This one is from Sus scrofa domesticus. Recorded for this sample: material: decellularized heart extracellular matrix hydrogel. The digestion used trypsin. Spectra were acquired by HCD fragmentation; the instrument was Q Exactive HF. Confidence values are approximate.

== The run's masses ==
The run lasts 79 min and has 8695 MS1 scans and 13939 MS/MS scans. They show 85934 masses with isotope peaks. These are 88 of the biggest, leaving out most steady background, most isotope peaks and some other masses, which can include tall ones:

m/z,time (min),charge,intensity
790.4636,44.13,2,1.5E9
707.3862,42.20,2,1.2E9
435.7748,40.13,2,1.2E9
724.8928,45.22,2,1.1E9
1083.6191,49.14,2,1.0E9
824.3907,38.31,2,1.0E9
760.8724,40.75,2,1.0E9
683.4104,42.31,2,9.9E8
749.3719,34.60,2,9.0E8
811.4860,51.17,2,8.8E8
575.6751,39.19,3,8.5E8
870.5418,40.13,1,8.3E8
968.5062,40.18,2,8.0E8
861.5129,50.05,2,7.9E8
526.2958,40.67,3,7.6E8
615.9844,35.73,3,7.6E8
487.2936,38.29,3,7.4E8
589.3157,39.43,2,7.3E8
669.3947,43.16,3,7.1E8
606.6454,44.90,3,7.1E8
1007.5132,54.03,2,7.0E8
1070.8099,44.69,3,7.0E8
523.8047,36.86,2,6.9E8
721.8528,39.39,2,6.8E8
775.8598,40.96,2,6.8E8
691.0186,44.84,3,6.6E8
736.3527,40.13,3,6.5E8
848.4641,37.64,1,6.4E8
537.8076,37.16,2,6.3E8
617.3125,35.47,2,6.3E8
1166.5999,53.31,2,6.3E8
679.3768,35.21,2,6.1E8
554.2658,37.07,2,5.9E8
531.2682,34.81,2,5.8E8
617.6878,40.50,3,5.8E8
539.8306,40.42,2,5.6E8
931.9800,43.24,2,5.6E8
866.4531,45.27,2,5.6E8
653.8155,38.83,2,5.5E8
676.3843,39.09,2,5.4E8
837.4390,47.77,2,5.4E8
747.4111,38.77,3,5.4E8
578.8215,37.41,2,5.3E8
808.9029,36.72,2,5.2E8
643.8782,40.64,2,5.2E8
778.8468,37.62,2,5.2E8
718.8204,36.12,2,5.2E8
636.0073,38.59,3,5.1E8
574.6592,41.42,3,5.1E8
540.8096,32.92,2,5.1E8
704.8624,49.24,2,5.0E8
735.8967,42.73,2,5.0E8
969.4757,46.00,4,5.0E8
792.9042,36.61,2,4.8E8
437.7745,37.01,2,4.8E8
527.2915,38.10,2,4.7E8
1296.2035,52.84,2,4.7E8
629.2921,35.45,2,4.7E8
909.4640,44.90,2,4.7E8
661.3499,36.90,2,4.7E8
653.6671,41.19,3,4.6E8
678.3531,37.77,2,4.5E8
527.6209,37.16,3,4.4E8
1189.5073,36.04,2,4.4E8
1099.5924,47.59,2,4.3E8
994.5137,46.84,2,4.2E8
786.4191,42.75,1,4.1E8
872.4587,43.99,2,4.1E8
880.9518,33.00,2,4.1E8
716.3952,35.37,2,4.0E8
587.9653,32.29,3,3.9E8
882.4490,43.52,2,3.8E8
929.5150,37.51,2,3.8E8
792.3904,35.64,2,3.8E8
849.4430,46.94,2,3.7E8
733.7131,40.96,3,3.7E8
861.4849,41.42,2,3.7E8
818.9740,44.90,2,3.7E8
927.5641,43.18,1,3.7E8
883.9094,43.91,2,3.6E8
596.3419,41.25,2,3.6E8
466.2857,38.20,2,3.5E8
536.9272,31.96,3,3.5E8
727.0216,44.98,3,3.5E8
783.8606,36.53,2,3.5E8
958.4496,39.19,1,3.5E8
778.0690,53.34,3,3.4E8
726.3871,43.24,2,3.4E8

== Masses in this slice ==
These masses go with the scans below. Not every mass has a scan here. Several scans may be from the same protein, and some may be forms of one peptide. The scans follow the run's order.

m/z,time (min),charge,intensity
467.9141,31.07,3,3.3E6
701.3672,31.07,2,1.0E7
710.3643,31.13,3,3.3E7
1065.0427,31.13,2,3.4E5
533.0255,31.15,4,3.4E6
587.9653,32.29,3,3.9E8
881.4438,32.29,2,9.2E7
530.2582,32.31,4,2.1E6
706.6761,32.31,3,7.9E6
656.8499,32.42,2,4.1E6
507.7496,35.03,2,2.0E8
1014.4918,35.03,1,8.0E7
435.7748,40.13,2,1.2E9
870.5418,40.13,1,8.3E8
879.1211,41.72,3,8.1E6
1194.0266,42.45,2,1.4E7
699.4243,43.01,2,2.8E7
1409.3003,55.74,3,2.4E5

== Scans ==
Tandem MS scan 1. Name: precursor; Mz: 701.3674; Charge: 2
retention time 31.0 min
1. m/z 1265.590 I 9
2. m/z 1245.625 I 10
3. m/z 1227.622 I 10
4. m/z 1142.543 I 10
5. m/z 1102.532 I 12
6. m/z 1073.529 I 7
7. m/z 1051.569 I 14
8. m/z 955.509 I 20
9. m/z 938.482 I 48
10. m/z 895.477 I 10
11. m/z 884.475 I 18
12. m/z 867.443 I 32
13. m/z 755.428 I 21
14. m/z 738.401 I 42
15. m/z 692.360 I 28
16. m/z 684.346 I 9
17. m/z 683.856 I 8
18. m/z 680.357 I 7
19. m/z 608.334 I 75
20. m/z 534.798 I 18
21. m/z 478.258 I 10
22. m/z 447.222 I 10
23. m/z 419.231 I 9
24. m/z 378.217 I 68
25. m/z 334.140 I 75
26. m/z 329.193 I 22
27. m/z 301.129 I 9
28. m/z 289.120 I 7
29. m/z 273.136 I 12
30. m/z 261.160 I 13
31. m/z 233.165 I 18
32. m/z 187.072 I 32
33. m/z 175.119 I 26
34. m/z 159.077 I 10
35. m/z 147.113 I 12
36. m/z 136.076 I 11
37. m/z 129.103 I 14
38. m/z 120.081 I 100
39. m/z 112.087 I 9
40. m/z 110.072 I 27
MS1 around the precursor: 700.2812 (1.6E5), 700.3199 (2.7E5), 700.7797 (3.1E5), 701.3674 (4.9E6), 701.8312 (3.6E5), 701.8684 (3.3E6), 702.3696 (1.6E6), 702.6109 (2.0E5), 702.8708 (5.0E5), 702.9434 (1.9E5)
Leading candidate: GEFLAEGGGVRGPR
Posterior probability: 0.99
Protein: Fibrinogen alpha chain (A0A8D1JIP8)
Fragment ions: immonium R-NH3 (112.087), immonium F (120.081), a2 (159.077), y1 (175.119), b2 (187.072), internal FL-CO (233.165), internal FL (261.160), y3 (329.193), b3 (334.140), y8²⁺ (378.217), a4 (419.231), b4 (447.222), y10²⁺ (478.258), y11²⁺ (534.798), y12²⁺ (608.334), p-H2O²⁺ (692.360), y8-NH3 (738.401), y8 (755.428), y9-NH3 (867.443), y9 (884.475), y10-NH3 (938.482), y10 (955.509), y11-NH3 (1051.569), b11 (1073.529), b13 (1227.622)

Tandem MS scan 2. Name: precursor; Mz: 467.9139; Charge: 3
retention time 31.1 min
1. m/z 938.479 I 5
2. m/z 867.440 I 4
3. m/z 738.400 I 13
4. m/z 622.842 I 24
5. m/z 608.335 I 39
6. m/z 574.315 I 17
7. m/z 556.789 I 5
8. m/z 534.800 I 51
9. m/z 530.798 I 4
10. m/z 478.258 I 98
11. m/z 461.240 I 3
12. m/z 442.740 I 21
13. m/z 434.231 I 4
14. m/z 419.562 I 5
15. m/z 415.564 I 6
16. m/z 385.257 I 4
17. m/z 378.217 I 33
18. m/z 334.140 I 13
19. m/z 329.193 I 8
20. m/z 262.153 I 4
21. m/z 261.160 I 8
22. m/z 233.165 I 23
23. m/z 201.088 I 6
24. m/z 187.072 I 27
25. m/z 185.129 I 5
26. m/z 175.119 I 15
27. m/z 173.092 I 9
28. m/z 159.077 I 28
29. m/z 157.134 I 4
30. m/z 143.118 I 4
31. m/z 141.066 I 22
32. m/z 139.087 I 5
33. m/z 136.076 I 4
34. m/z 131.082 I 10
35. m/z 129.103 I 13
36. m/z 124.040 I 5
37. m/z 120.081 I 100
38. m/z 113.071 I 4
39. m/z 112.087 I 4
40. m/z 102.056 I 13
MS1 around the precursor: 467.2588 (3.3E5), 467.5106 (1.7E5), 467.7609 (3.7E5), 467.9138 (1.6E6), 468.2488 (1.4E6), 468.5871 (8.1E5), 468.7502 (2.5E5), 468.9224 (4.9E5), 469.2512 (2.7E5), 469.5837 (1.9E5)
The same neutral mass as scan 1, at another charge and at about the same time. Recurring here: scan 1's b2, b3, y1, y3, y8²⁺, y10²⁺, y11²⁺ and y12²⁺.
Leading candidate: GEFLAEGGGVRGPR
Posterior probability: 0.99
Protein: Fibrinogen alpha chain (A0A8D1JIP8)
Fragment ions: immonium E (102.056), immonium R-NH3 (112.087), immonium F (120.081), internal LA-CO (157.134), a2 (159.077), internal AE-CO (173.092), y1 (175.119), internal LA (185.129), b2 (187.072), internal AE (201.088), internal FL-CO (233.165), internal FL (261.160), y3 (329.193), b3 (334.140), y8²⁺ (378.217), y9²⁺ (442.740), internal EFLA (461.240), y10²⁺ (478.258), y11²⁺ (534.800), y12²⁺ (608.335), y8-NH3 (738.400), y9-NH3 (867.440), y10-NH3 (938.479)

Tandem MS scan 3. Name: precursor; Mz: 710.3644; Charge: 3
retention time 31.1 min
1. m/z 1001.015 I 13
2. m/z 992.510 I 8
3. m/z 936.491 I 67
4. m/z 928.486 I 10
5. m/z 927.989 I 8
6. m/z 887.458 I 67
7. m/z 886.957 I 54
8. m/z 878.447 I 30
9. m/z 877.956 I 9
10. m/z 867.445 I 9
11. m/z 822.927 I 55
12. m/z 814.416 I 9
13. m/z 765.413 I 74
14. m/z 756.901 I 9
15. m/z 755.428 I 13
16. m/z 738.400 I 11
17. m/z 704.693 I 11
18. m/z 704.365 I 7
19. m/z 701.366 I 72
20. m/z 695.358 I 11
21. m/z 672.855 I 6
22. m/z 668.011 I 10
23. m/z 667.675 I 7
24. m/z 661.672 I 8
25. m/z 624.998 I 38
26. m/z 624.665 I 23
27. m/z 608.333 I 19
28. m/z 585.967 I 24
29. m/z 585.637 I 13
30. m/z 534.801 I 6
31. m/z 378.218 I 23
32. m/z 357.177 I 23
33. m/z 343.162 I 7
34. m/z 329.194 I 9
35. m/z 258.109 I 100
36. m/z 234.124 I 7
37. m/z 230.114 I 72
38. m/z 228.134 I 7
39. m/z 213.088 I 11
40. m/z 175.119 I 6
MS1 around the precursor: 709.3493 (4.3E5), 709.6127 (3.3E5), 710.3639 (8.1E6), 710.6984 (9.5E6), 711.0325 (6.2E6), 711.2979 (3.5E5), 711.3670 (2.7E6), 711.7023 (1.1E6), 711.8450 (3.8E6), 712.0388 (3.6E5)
Compared with scan 1, this peptide measures about 727.35 Da heavier. Recurring here: scan 1's y1, y3, y8, y8²⁺, y11²⁺ and y12²⁺.
Leading candidate: (+57.02)-AEVQDKGEFLAEGGGVRGPR
Posterior probability: 0.85
Next best: something unlisted - 0.15
Protein: Fibrinogen alpha chain (A0A8D1JIP8)
Fragment ions: y1 (175.119), internal VQ (228.134), a2 (230.114), b2 (258.109), y3 (329.194), internal VQD (343.162), b3 (357.177), y8²⁺ (378.218), y11²⁺ (534.801), y12²⁺ (608.333), y18³⁺ (624.665), y18³⁺ isotope (624.998), y19³⁺ (667.675), y19³⁺ isotope (668.011), y13²⁺ (672.855), y14²⁺ (701.366), p-H2O³⁺ (704.365), p-NH3³⁺ (704.693), y8-NH3 (738.400), y8 (755.428), y15-NH3²⁺ (756.901), y15²⁺ (765.413), y16-NH3²⁺ (814.416), y16²⁺ (822.927), y9-NH3 (867.445), y17-H2O²⁺ (877.956), y17-NH3²⁺ (878.447), y17²⁺ (886.957), y17²⁺ isotope (887.458), y18²⁺ (936.491), y19²⁺ (1001.015)

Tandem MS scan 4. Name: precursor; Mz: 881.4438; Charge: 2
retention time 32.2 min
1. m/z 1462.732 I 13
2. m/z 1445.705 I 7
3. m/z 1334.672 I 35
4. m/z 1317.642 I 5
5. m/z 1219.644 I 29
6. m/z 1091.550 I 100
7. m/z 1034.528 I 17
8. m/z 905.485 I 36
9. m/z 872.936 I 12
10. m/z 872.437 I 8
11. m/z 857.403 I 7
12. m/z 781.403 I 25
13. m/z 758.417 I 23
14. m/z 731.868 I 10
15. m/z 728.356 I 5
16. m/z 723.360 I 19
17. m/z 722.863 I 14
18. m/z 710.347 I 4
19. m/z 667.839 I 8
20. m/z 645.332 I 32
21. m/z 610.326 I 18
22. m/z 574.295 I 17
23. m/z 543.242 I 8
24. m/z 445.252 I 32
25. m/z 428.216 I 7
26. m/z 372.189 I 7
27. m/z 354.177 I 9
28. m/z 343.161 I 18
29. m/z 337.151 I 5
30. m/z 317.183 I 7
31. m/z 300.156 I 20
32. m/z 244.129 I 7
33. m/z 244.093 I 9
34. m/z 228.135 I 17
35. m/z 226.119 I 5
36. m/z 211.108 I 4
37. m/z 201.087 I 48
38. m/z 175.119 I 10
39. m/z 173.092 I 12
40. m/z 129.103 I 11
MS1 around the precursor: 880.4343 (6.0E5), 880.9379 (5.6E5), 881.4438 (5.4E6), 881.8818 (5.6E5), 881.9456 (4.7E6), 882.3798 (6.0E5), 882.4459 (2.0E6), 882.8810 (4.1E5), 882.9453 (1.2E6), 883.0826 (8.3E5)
Leading candidate: AEVQDKGEFLAEGGGVR
Posterior probability: 0.99
Protein: Fibrinogen alpha chain (A0A8D1JIP8)
Fragment ions: a2 (173.092), y1 (175.119), b2 (201.087), internal VQ (228.135), internal QD (244.093), internal DK (244.129), b3 (300.156), internal VQD (343.161), internal QDK (372.189), b4 (428.216), y5 (445.252), b5 (543.242), y6 (574.295), y12²⁺ (610.326), y7 (645.332), y13²⁺ (667.839), b7-H2O (710.347), y14-H2O²⁺ (722.863), y14-NH3²⁺ (723.360), b7 (728.356), y14²⁺ (731.868), y8 (758.417), y15²⁺ (781.403), b8 (857.403), p-H2O²⁺ (872.437), p-NH3²⁺ (872.936), y9 (905.485), y10 (1034.528), y11 (1091.550), y12 (1219.644), b12 (1317.642), y13 (1334.672), y14-NH3 (1445.705), y14 (1462.732)

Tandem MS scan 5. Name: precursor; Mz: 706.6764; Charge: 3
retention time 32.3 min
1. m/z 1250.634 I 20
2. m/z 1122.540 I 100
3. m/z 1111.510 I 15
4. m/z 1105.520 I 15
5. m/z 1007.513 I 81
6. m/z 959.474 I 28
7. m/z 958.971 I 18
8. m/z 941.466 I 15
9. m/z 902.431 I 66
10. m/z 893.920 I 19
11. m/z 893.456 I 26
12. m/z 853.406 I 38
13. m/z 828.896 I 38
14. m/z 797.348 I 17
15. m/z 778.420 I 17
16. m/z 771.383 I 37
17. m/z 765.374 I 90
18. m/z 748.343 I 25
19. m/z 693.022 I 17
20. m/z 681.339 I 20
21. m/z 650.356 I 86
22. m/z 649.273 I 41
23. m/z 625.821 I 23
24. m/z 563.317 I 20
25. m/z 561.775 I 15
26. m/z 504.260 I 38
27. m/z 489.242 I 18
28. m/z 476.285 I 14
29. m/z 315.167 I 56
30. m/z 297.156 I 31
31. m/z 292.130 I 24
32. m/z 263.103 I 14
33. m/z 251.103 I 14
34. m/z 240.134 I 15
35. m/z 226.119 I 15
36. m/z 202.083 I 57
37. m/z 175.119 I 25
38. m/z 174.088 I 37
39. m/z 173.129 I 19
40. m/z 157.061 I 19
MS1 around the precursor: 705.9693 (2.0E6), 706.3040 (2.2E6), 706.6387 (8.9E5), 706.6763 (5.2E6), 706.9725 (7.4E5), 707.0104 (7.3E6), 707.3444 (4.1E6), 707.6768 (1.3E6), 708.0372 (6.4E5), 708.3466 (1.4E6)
Leading candidate: NSLFDYQKN(+0.98)NKDSSTLSR
Posterior probability: 0.98
Protein: Fibrinogen alpha chain (A0A8D1JIP8)
Fragment ions: a2 (174.088), y1 (175.119), b2 (202.083), internal FD (263.103), internal YQ (292.130), b3-H2O (297.156), b3 (315.167), y4 (476.285), y9²⁺ (504.260), y10²⁺ (561.775), y5 (563.317), y11²⁺ (625.821), y12-NH3²⁺ (681.339), y7-NH3 (748.343), y7 (765.374), y13²⁺ (771.383), y14²⁺ (828.896), y15-NH3²⁺ (893.920), y15²⁺ (902.431), y16²⁺ (958.971), y16²⁺ isotope (959.474), y9 (1007.513), y10-NH3 (1105.520), b9 (1111.510), y10 (1122.540), y11 (1250.634)

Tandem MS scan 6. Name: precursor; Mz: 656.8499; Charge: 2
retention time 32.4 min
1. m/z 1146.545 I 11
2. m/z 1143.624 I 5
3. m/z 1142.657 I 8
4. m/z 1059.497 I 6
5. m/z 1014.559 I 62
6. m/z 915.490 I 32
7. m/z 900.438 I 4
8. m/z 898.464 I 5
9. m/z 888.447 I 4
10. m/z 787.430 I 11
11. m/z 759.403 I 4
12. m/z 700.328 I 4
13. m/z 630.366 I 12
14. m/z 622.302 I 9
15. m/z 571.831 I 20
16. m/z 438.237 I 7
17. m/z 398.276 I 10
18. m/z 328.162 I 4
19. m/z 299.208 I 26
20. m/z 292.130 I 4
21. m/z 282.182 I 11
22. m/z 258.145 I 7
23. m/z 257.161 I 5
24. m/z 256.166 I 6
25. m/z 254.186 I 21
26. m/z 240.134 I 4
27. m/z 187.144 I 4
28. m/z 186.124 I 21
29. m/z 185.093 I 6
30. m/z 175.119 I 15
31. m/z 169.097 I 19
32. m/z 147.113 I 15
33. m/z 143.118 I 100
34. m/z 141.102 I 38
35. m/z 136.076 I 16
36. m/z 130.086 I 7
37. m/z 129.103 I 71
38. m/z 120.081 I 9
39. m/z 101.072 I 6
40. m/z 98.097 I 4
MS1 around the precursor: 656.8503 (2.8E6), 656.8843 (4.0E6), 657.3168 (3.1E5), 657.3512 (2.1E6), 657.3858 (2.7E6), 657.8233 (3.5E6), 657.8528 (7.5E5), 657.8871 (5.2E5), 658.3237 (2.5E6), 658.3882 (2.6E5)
Leading candidate: (+57.02)-LKNSLFDYQK
Posterior probability: 0.60
Next best: LK(+57.02)NSLFDYQK - 0.10; something unlisted - 0.30
Protein: Fibrinogen alpha chain (A0A8D1JIP8), if the peptide is right
Fragment ions for the first candidate: immonium Q (101.072), immonium F (120.081), y1-H2O (129.103), y1-NH3 (130.086), immonium Y (136.076), a1 (143.118), y1 (147.113), y2-H2O (257.161), y2-NH3 (258.145), b2-NH3 (282.182), b2 (299.208), y3 (438.237), y5 (700.328), y7 (900.438)

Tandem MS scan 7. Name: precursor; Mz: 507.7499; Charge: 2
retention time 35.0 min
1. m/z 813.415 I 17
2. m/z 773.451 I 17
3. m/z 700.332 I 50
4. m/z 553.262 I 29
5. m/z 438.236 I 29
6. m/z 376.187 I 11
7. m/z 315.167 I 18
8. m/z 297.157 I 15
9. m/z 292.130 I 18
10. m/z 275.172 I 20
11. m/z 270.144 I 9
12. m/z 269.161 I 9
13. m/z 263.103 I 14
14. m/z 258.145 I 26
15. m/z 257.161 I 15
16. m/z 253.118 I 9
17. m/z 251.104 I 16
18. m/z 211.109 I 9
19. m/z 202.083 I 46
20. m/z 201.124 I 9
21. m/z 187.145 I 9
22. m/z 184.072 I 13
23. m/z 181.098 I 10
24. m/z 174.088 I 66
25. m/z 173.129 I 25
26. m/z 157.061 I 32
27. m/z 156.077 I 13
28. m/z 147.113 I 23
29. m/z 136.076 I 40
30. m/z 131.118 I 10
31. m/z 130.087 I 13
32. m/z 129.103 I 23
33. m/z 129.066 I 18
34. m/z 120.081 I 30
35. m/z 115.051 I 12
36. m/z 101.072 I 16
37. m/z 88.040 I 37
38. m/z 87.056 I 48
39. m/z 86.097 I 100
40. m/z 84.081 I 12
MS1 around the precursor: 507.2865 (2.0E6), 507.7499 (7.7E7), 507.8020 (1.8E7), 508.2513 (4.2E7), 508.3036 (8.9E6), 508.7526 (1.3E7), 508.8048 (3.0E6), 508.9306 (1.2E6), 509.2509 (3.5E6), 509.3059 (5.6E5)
Against scan 5, this peptide measures about 1103.52 Da lighter. Shared peaks include scan 5's b2 and b3. Moved by the same mass: that scan's y11 to 147.113 (y1 here).
Leading candidate: NSLFDYQK
Posterior probability: 0.99
Protein: Fibrinogen alpha chain (A0A8D1JIP8)
Fragment ions: immonium K-NH3 (84.081), immonium L/I (86.097), a1 (87.056), immonium D (88.040), immonium Q (101.072), immonium F (120.081), y1-H2O (129.103), y1-NH3 (130.087), immonium Y (136.076), y1 (147.113), internal SL-CO (173.129), a2 (174.088), b2-H2O (184.072), internal SL (201.124), b2 (202.083), y2-H2O (257.161), y2-NH3 (258.145), internal FD (263.103), y2 (275.172), internal YQ (292.130), b3-H2O (297.157), b3 (315.167), internal LFD (376.187), y3 (438.236), y4 (553.262), y5 (700.332), y6 (813.415)

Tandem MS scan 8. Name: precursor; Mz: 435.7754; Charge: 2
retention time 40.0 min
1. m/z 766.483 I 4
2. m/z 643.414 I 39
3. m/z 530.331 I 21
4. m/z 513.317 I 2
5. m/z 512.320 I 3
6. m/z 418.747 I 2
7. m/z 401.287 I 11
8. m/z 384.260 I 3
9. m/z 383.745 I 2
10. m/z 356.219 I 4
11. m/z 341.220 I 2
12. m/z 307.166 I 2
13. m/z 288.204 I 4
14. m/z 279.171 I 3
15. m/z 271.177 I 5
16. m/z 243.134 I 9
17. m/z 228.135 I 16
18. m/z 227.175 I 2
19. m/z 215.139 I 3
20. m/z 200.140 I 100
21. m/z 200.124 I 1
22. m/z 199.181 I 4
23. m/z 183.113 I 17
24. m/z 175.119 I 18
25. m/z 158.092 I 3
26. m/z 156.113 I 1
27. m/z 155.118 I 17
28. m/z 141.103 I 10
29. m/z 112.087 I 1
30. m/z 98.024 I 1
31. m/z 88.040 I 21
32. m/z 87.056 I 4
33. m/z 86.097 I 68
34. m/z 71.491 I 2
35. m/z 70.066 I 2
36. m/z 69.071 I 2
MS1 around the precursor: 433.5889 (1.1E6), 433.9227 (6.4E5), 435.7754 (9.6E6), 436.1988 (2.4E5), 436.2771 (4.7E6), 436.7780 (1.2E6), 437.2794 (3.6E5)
Leading candidate: NIIELLR
Posterior probability: 0.95
Protein: Fibrinogen alpha chain (A0A8D1JIP8)
Fragment ions: immonium L/I (86.097), a1 (87.056), immonium R-NH3 (112.087), y1-NH3 (158.092), y1 (175.119), internal II-CO (199.181), a2 (200.140), internal IE-CO (215.139), internal II (227.175), b2 (228.135), internal IE (243.134), y2-NH3 (271.177), y2 (288.204), b3 (341.220), internal IIE (356.219), y3-NH3 (384.260), y3 (401.287), y4-H2O (512.320), y4 (530.331), y5 (643.414)

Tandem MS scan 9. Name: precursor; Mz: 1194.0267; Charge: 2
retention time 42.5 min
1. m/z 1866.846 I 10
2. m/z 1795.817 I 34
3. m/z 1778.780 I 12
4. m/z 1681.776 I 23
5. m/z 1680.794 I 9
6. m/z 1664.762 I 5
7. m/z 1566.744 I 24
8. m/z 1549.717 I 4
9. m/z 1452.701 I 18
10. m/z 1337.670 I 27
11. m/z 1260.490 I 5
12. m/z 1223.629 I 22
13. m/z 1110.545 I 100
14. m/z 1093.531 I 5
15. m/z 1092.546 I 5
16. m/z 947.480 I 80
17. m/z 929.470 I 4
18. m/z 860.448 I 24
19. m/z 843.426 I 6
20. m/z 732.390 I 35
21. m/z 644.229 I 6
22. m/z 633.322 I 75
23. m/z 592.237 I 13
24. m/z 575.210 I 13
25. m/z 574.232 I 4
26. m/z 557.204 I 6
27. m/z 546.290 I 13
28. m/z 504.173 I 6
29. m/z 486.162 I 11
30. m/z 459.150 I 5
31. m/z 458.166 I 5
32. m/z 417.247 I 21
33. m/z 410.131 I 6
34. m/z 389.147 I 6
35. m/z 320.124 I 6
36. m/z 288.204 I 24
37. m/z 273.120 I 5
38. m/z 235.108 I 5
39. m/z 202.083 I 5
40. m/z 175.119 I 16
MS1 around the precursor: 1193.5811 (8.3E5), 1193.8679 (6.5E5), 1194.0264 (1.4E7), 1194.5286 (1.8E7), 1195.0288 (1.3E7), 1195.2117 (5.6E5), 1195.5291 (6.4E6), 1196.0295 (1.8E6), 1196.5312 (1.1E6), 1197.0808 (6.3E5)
Leading candidate: GDFSNANN(+0.98)NDNIYSQVSEELR
Posterior probability: 0.80
Next best: GDFSNAN(+0.98)NNDNIYSQVSEELR - 0.15
Protein: Fibrinogen alpha chain (A0A8D1JIP8)
Fragment ions for the first candidate: y1 (175.119), internal SN (202.083), internal FS (235.108), internal SNA (273.120), y2 (288.204), b3 (320.124), b4-H2O (389.147), y3 (417.247), internal NN(+0.98)ND (459.150), b5-NH3 (504.173), y4 (546.290), b6-H2O (574.232), b6-NH3 (575.210), b6 (592.237), y5 (633.322), y6 (732.390), y7-NH3 (843.426), y7 (860.448), y8-H2O (929.470), y8 (947.480), y9 (1110.545), y10 (1223.629), b12-NH3 (1260.490), y11 (1337.670), y12 (1452.701), y13-NH3 (1549.717), y13 (1566.744), y14 (1681.776), y15-NH3 (1778.780), y15 (1795.817), y16 (1866.846)

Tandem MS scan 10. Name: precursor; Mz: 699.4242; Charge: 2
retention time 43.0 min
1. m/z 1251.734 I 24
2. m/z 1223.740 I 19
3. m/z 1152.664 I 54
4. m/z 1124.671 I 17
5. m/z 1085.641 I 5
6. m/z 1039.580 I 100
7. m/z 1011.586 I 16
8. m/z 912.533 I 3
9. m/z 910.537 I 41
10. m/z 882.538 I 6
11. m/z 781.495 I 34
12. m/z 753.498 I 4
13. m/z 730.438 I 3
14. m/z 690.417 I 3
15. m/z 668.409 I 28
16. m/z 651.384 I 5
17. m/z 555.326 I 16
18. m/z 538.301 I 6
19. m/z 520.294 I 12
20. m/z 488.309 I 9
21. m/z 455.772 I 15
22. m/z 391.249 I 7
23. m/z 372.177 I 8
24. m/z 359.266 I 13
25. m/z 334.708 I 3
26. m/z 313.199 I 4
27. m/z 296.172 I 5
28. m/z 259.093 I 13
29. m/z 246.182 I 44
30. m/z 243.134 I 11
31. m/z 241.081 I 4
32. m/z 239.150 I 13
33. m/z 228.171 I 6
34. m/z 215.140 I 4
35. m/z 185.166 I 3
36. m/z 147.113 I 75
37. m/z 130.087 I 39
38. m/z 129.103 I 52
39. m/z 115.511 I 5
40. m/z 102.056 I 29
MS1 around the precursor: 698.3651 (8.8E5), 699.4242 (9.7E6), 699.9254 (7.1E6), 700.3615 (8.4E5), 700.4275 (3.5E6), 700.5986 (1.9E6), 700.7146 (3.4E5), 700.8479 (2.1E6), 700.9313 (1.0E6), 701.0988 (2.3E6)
Leading candidate: TKPTKPKEELVK
Posterior probability: 0.90
Protein: Uncharacterized protein (A0A8D1KG21)
Fragment ions: immonium E (102.056), y1-H2O (129.103), y1-NH3 (130.087), y1 (147.113), internal EL-CO (215.140), y2-H2O (228.171), internal EE-H2O (241.081), internal EL (243.134), y2 (246.182), internal EE (259.093), y3 (359.266), internal EEL (372.177), b7²⁺ (391.249), b8²⁺ (455.772), y4 (488.309), b9²⁺ (520.294), p-H2O²⁺ (690.417), a7 (753.498), b7 (781.495), a8 (882.538), b8 (910.537), a9 (1011.586), b9 (1039.580), a10 (1124.671), b10 (1152.664), a11 (1223.740), b11 (1251.734)

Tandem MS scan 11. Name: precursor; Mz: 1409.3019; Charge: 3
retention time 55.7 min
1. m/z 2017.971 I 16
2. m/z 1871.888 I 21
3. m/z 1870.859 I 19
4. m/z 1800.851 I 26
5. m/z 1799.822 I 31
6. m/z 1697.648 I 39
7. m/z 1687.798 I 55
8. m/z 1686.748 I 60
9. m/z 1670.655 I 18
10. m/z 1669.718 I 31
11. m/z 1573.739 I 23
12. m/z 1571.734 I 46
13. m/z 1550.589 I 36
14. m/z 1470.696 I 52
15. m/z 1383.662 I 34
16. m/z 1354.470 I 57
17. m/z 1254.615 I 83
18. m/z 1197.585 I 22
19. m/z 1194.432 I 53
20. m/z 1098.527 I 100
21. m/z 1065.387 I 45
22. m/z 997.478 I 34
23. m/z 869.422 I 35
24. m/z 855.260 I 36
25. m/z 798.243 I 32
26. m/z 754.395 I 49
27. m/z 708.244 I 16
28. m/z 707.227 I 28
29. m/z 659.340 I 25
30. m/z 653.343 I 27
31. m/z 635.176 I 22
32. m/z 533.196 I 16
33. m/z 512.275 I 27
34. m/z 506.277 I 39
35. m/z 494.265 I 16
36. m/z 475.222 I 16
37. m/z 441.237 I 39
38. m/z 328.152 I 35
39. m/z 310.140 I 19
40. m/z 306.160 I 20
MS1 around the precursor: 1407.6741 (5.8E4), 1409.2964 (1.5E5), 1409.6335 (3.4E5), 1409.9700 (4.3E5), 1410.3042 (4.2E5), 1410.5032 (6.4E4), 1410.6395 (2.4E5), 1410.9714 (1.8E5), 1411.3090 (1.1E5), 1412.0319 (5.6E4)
Leading candidate: unassigned

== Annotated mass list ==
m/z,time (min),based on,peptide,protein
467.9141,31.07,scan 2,GEFLAEGGGVRGPR,Fibrinogen alpha chain (A0A8D1JIP8)
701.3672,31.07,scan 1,GEFLAEGGGVRGPR,Fibrinogen alpha chain (A0A8D1JIP8)
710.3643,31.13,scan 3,(+57.02)-AEVQDKGEFLAEGGGVRGPR,Fibrinogen alpha chain (A0A8D1JIP8)
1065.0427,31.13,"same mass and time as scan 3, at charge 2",(+57.02)-AEVQDKGEFLAEGGGVRGPR,Fibrinogen alpha chain (A0A8D1JIP8)
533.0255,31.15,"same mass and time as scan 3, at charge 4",(+57.02)-AEVQDKGEFLAEGGGVRGPR,Fibrinogen alpha chain (A0A8D1JIP8)
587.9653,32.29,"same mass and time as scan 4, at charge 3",AEVQDKGEFLAEGGGVR,Fibrinogen alpha chain (A0A8D1JIP8)
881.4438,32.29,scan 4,AEVQDKGEFLAEGGGVR,Fibrinogen alpha chain (A0A8D1JIP8)
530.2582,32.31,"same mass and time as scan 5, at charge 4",NSLFDYQKN(+0.98)NKDSSTLSR,Fibrinogen alpha chain (A0A8D1JIP8)
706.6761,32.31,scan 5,NSLFDYQKN(+0.98)NKDSSTLSR,Fibrinogen alpha chain (A0A8D1JIP8)
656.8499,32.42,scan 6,(+57.02)-LKNSLFDYQK (uncertain),"Fibrinogen alpha chain (A0A8D1JIP8), if the peptide is right"
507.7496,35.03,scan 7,NSLFDYQK,Fibrinogen alpha chain (A0A8D1JIP8)
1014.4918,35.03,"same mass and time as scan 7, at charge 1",NSLFDYQK,Fibrinogen alpha chain (A0A8D1JIP8)
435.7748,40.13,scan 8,NIIELLR,Fibrinogen alpha chain (A0A8D1JIP8)
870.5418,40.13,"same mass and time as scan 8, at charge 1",NIIELLR,Fibrinogen alpha chain (A0A8D1JIP8)
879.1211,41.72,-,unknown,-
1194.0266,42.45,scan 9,GDFSNANN(+0.98)NDNIYSQVSEELR (site uncertain),Fibrinogen alpha chain (A0A8D1JIP8)
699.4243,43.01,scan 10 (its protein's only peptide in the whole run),TKPTKPKEELVK,Uncharacterized protein (A0A8D1KG21) (rests on one peptide)
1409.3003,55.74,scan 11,unknown,-

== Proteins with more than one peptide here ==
- Scans 1, 2, 3, 4, 5, 7, 8 and 9: 7 peptides of Fibrinogen alpha chain (A0A8D1JIP8). These scans cover residues 20-39 and 91-136 of its 923 residues. Scan 6 may belong here too.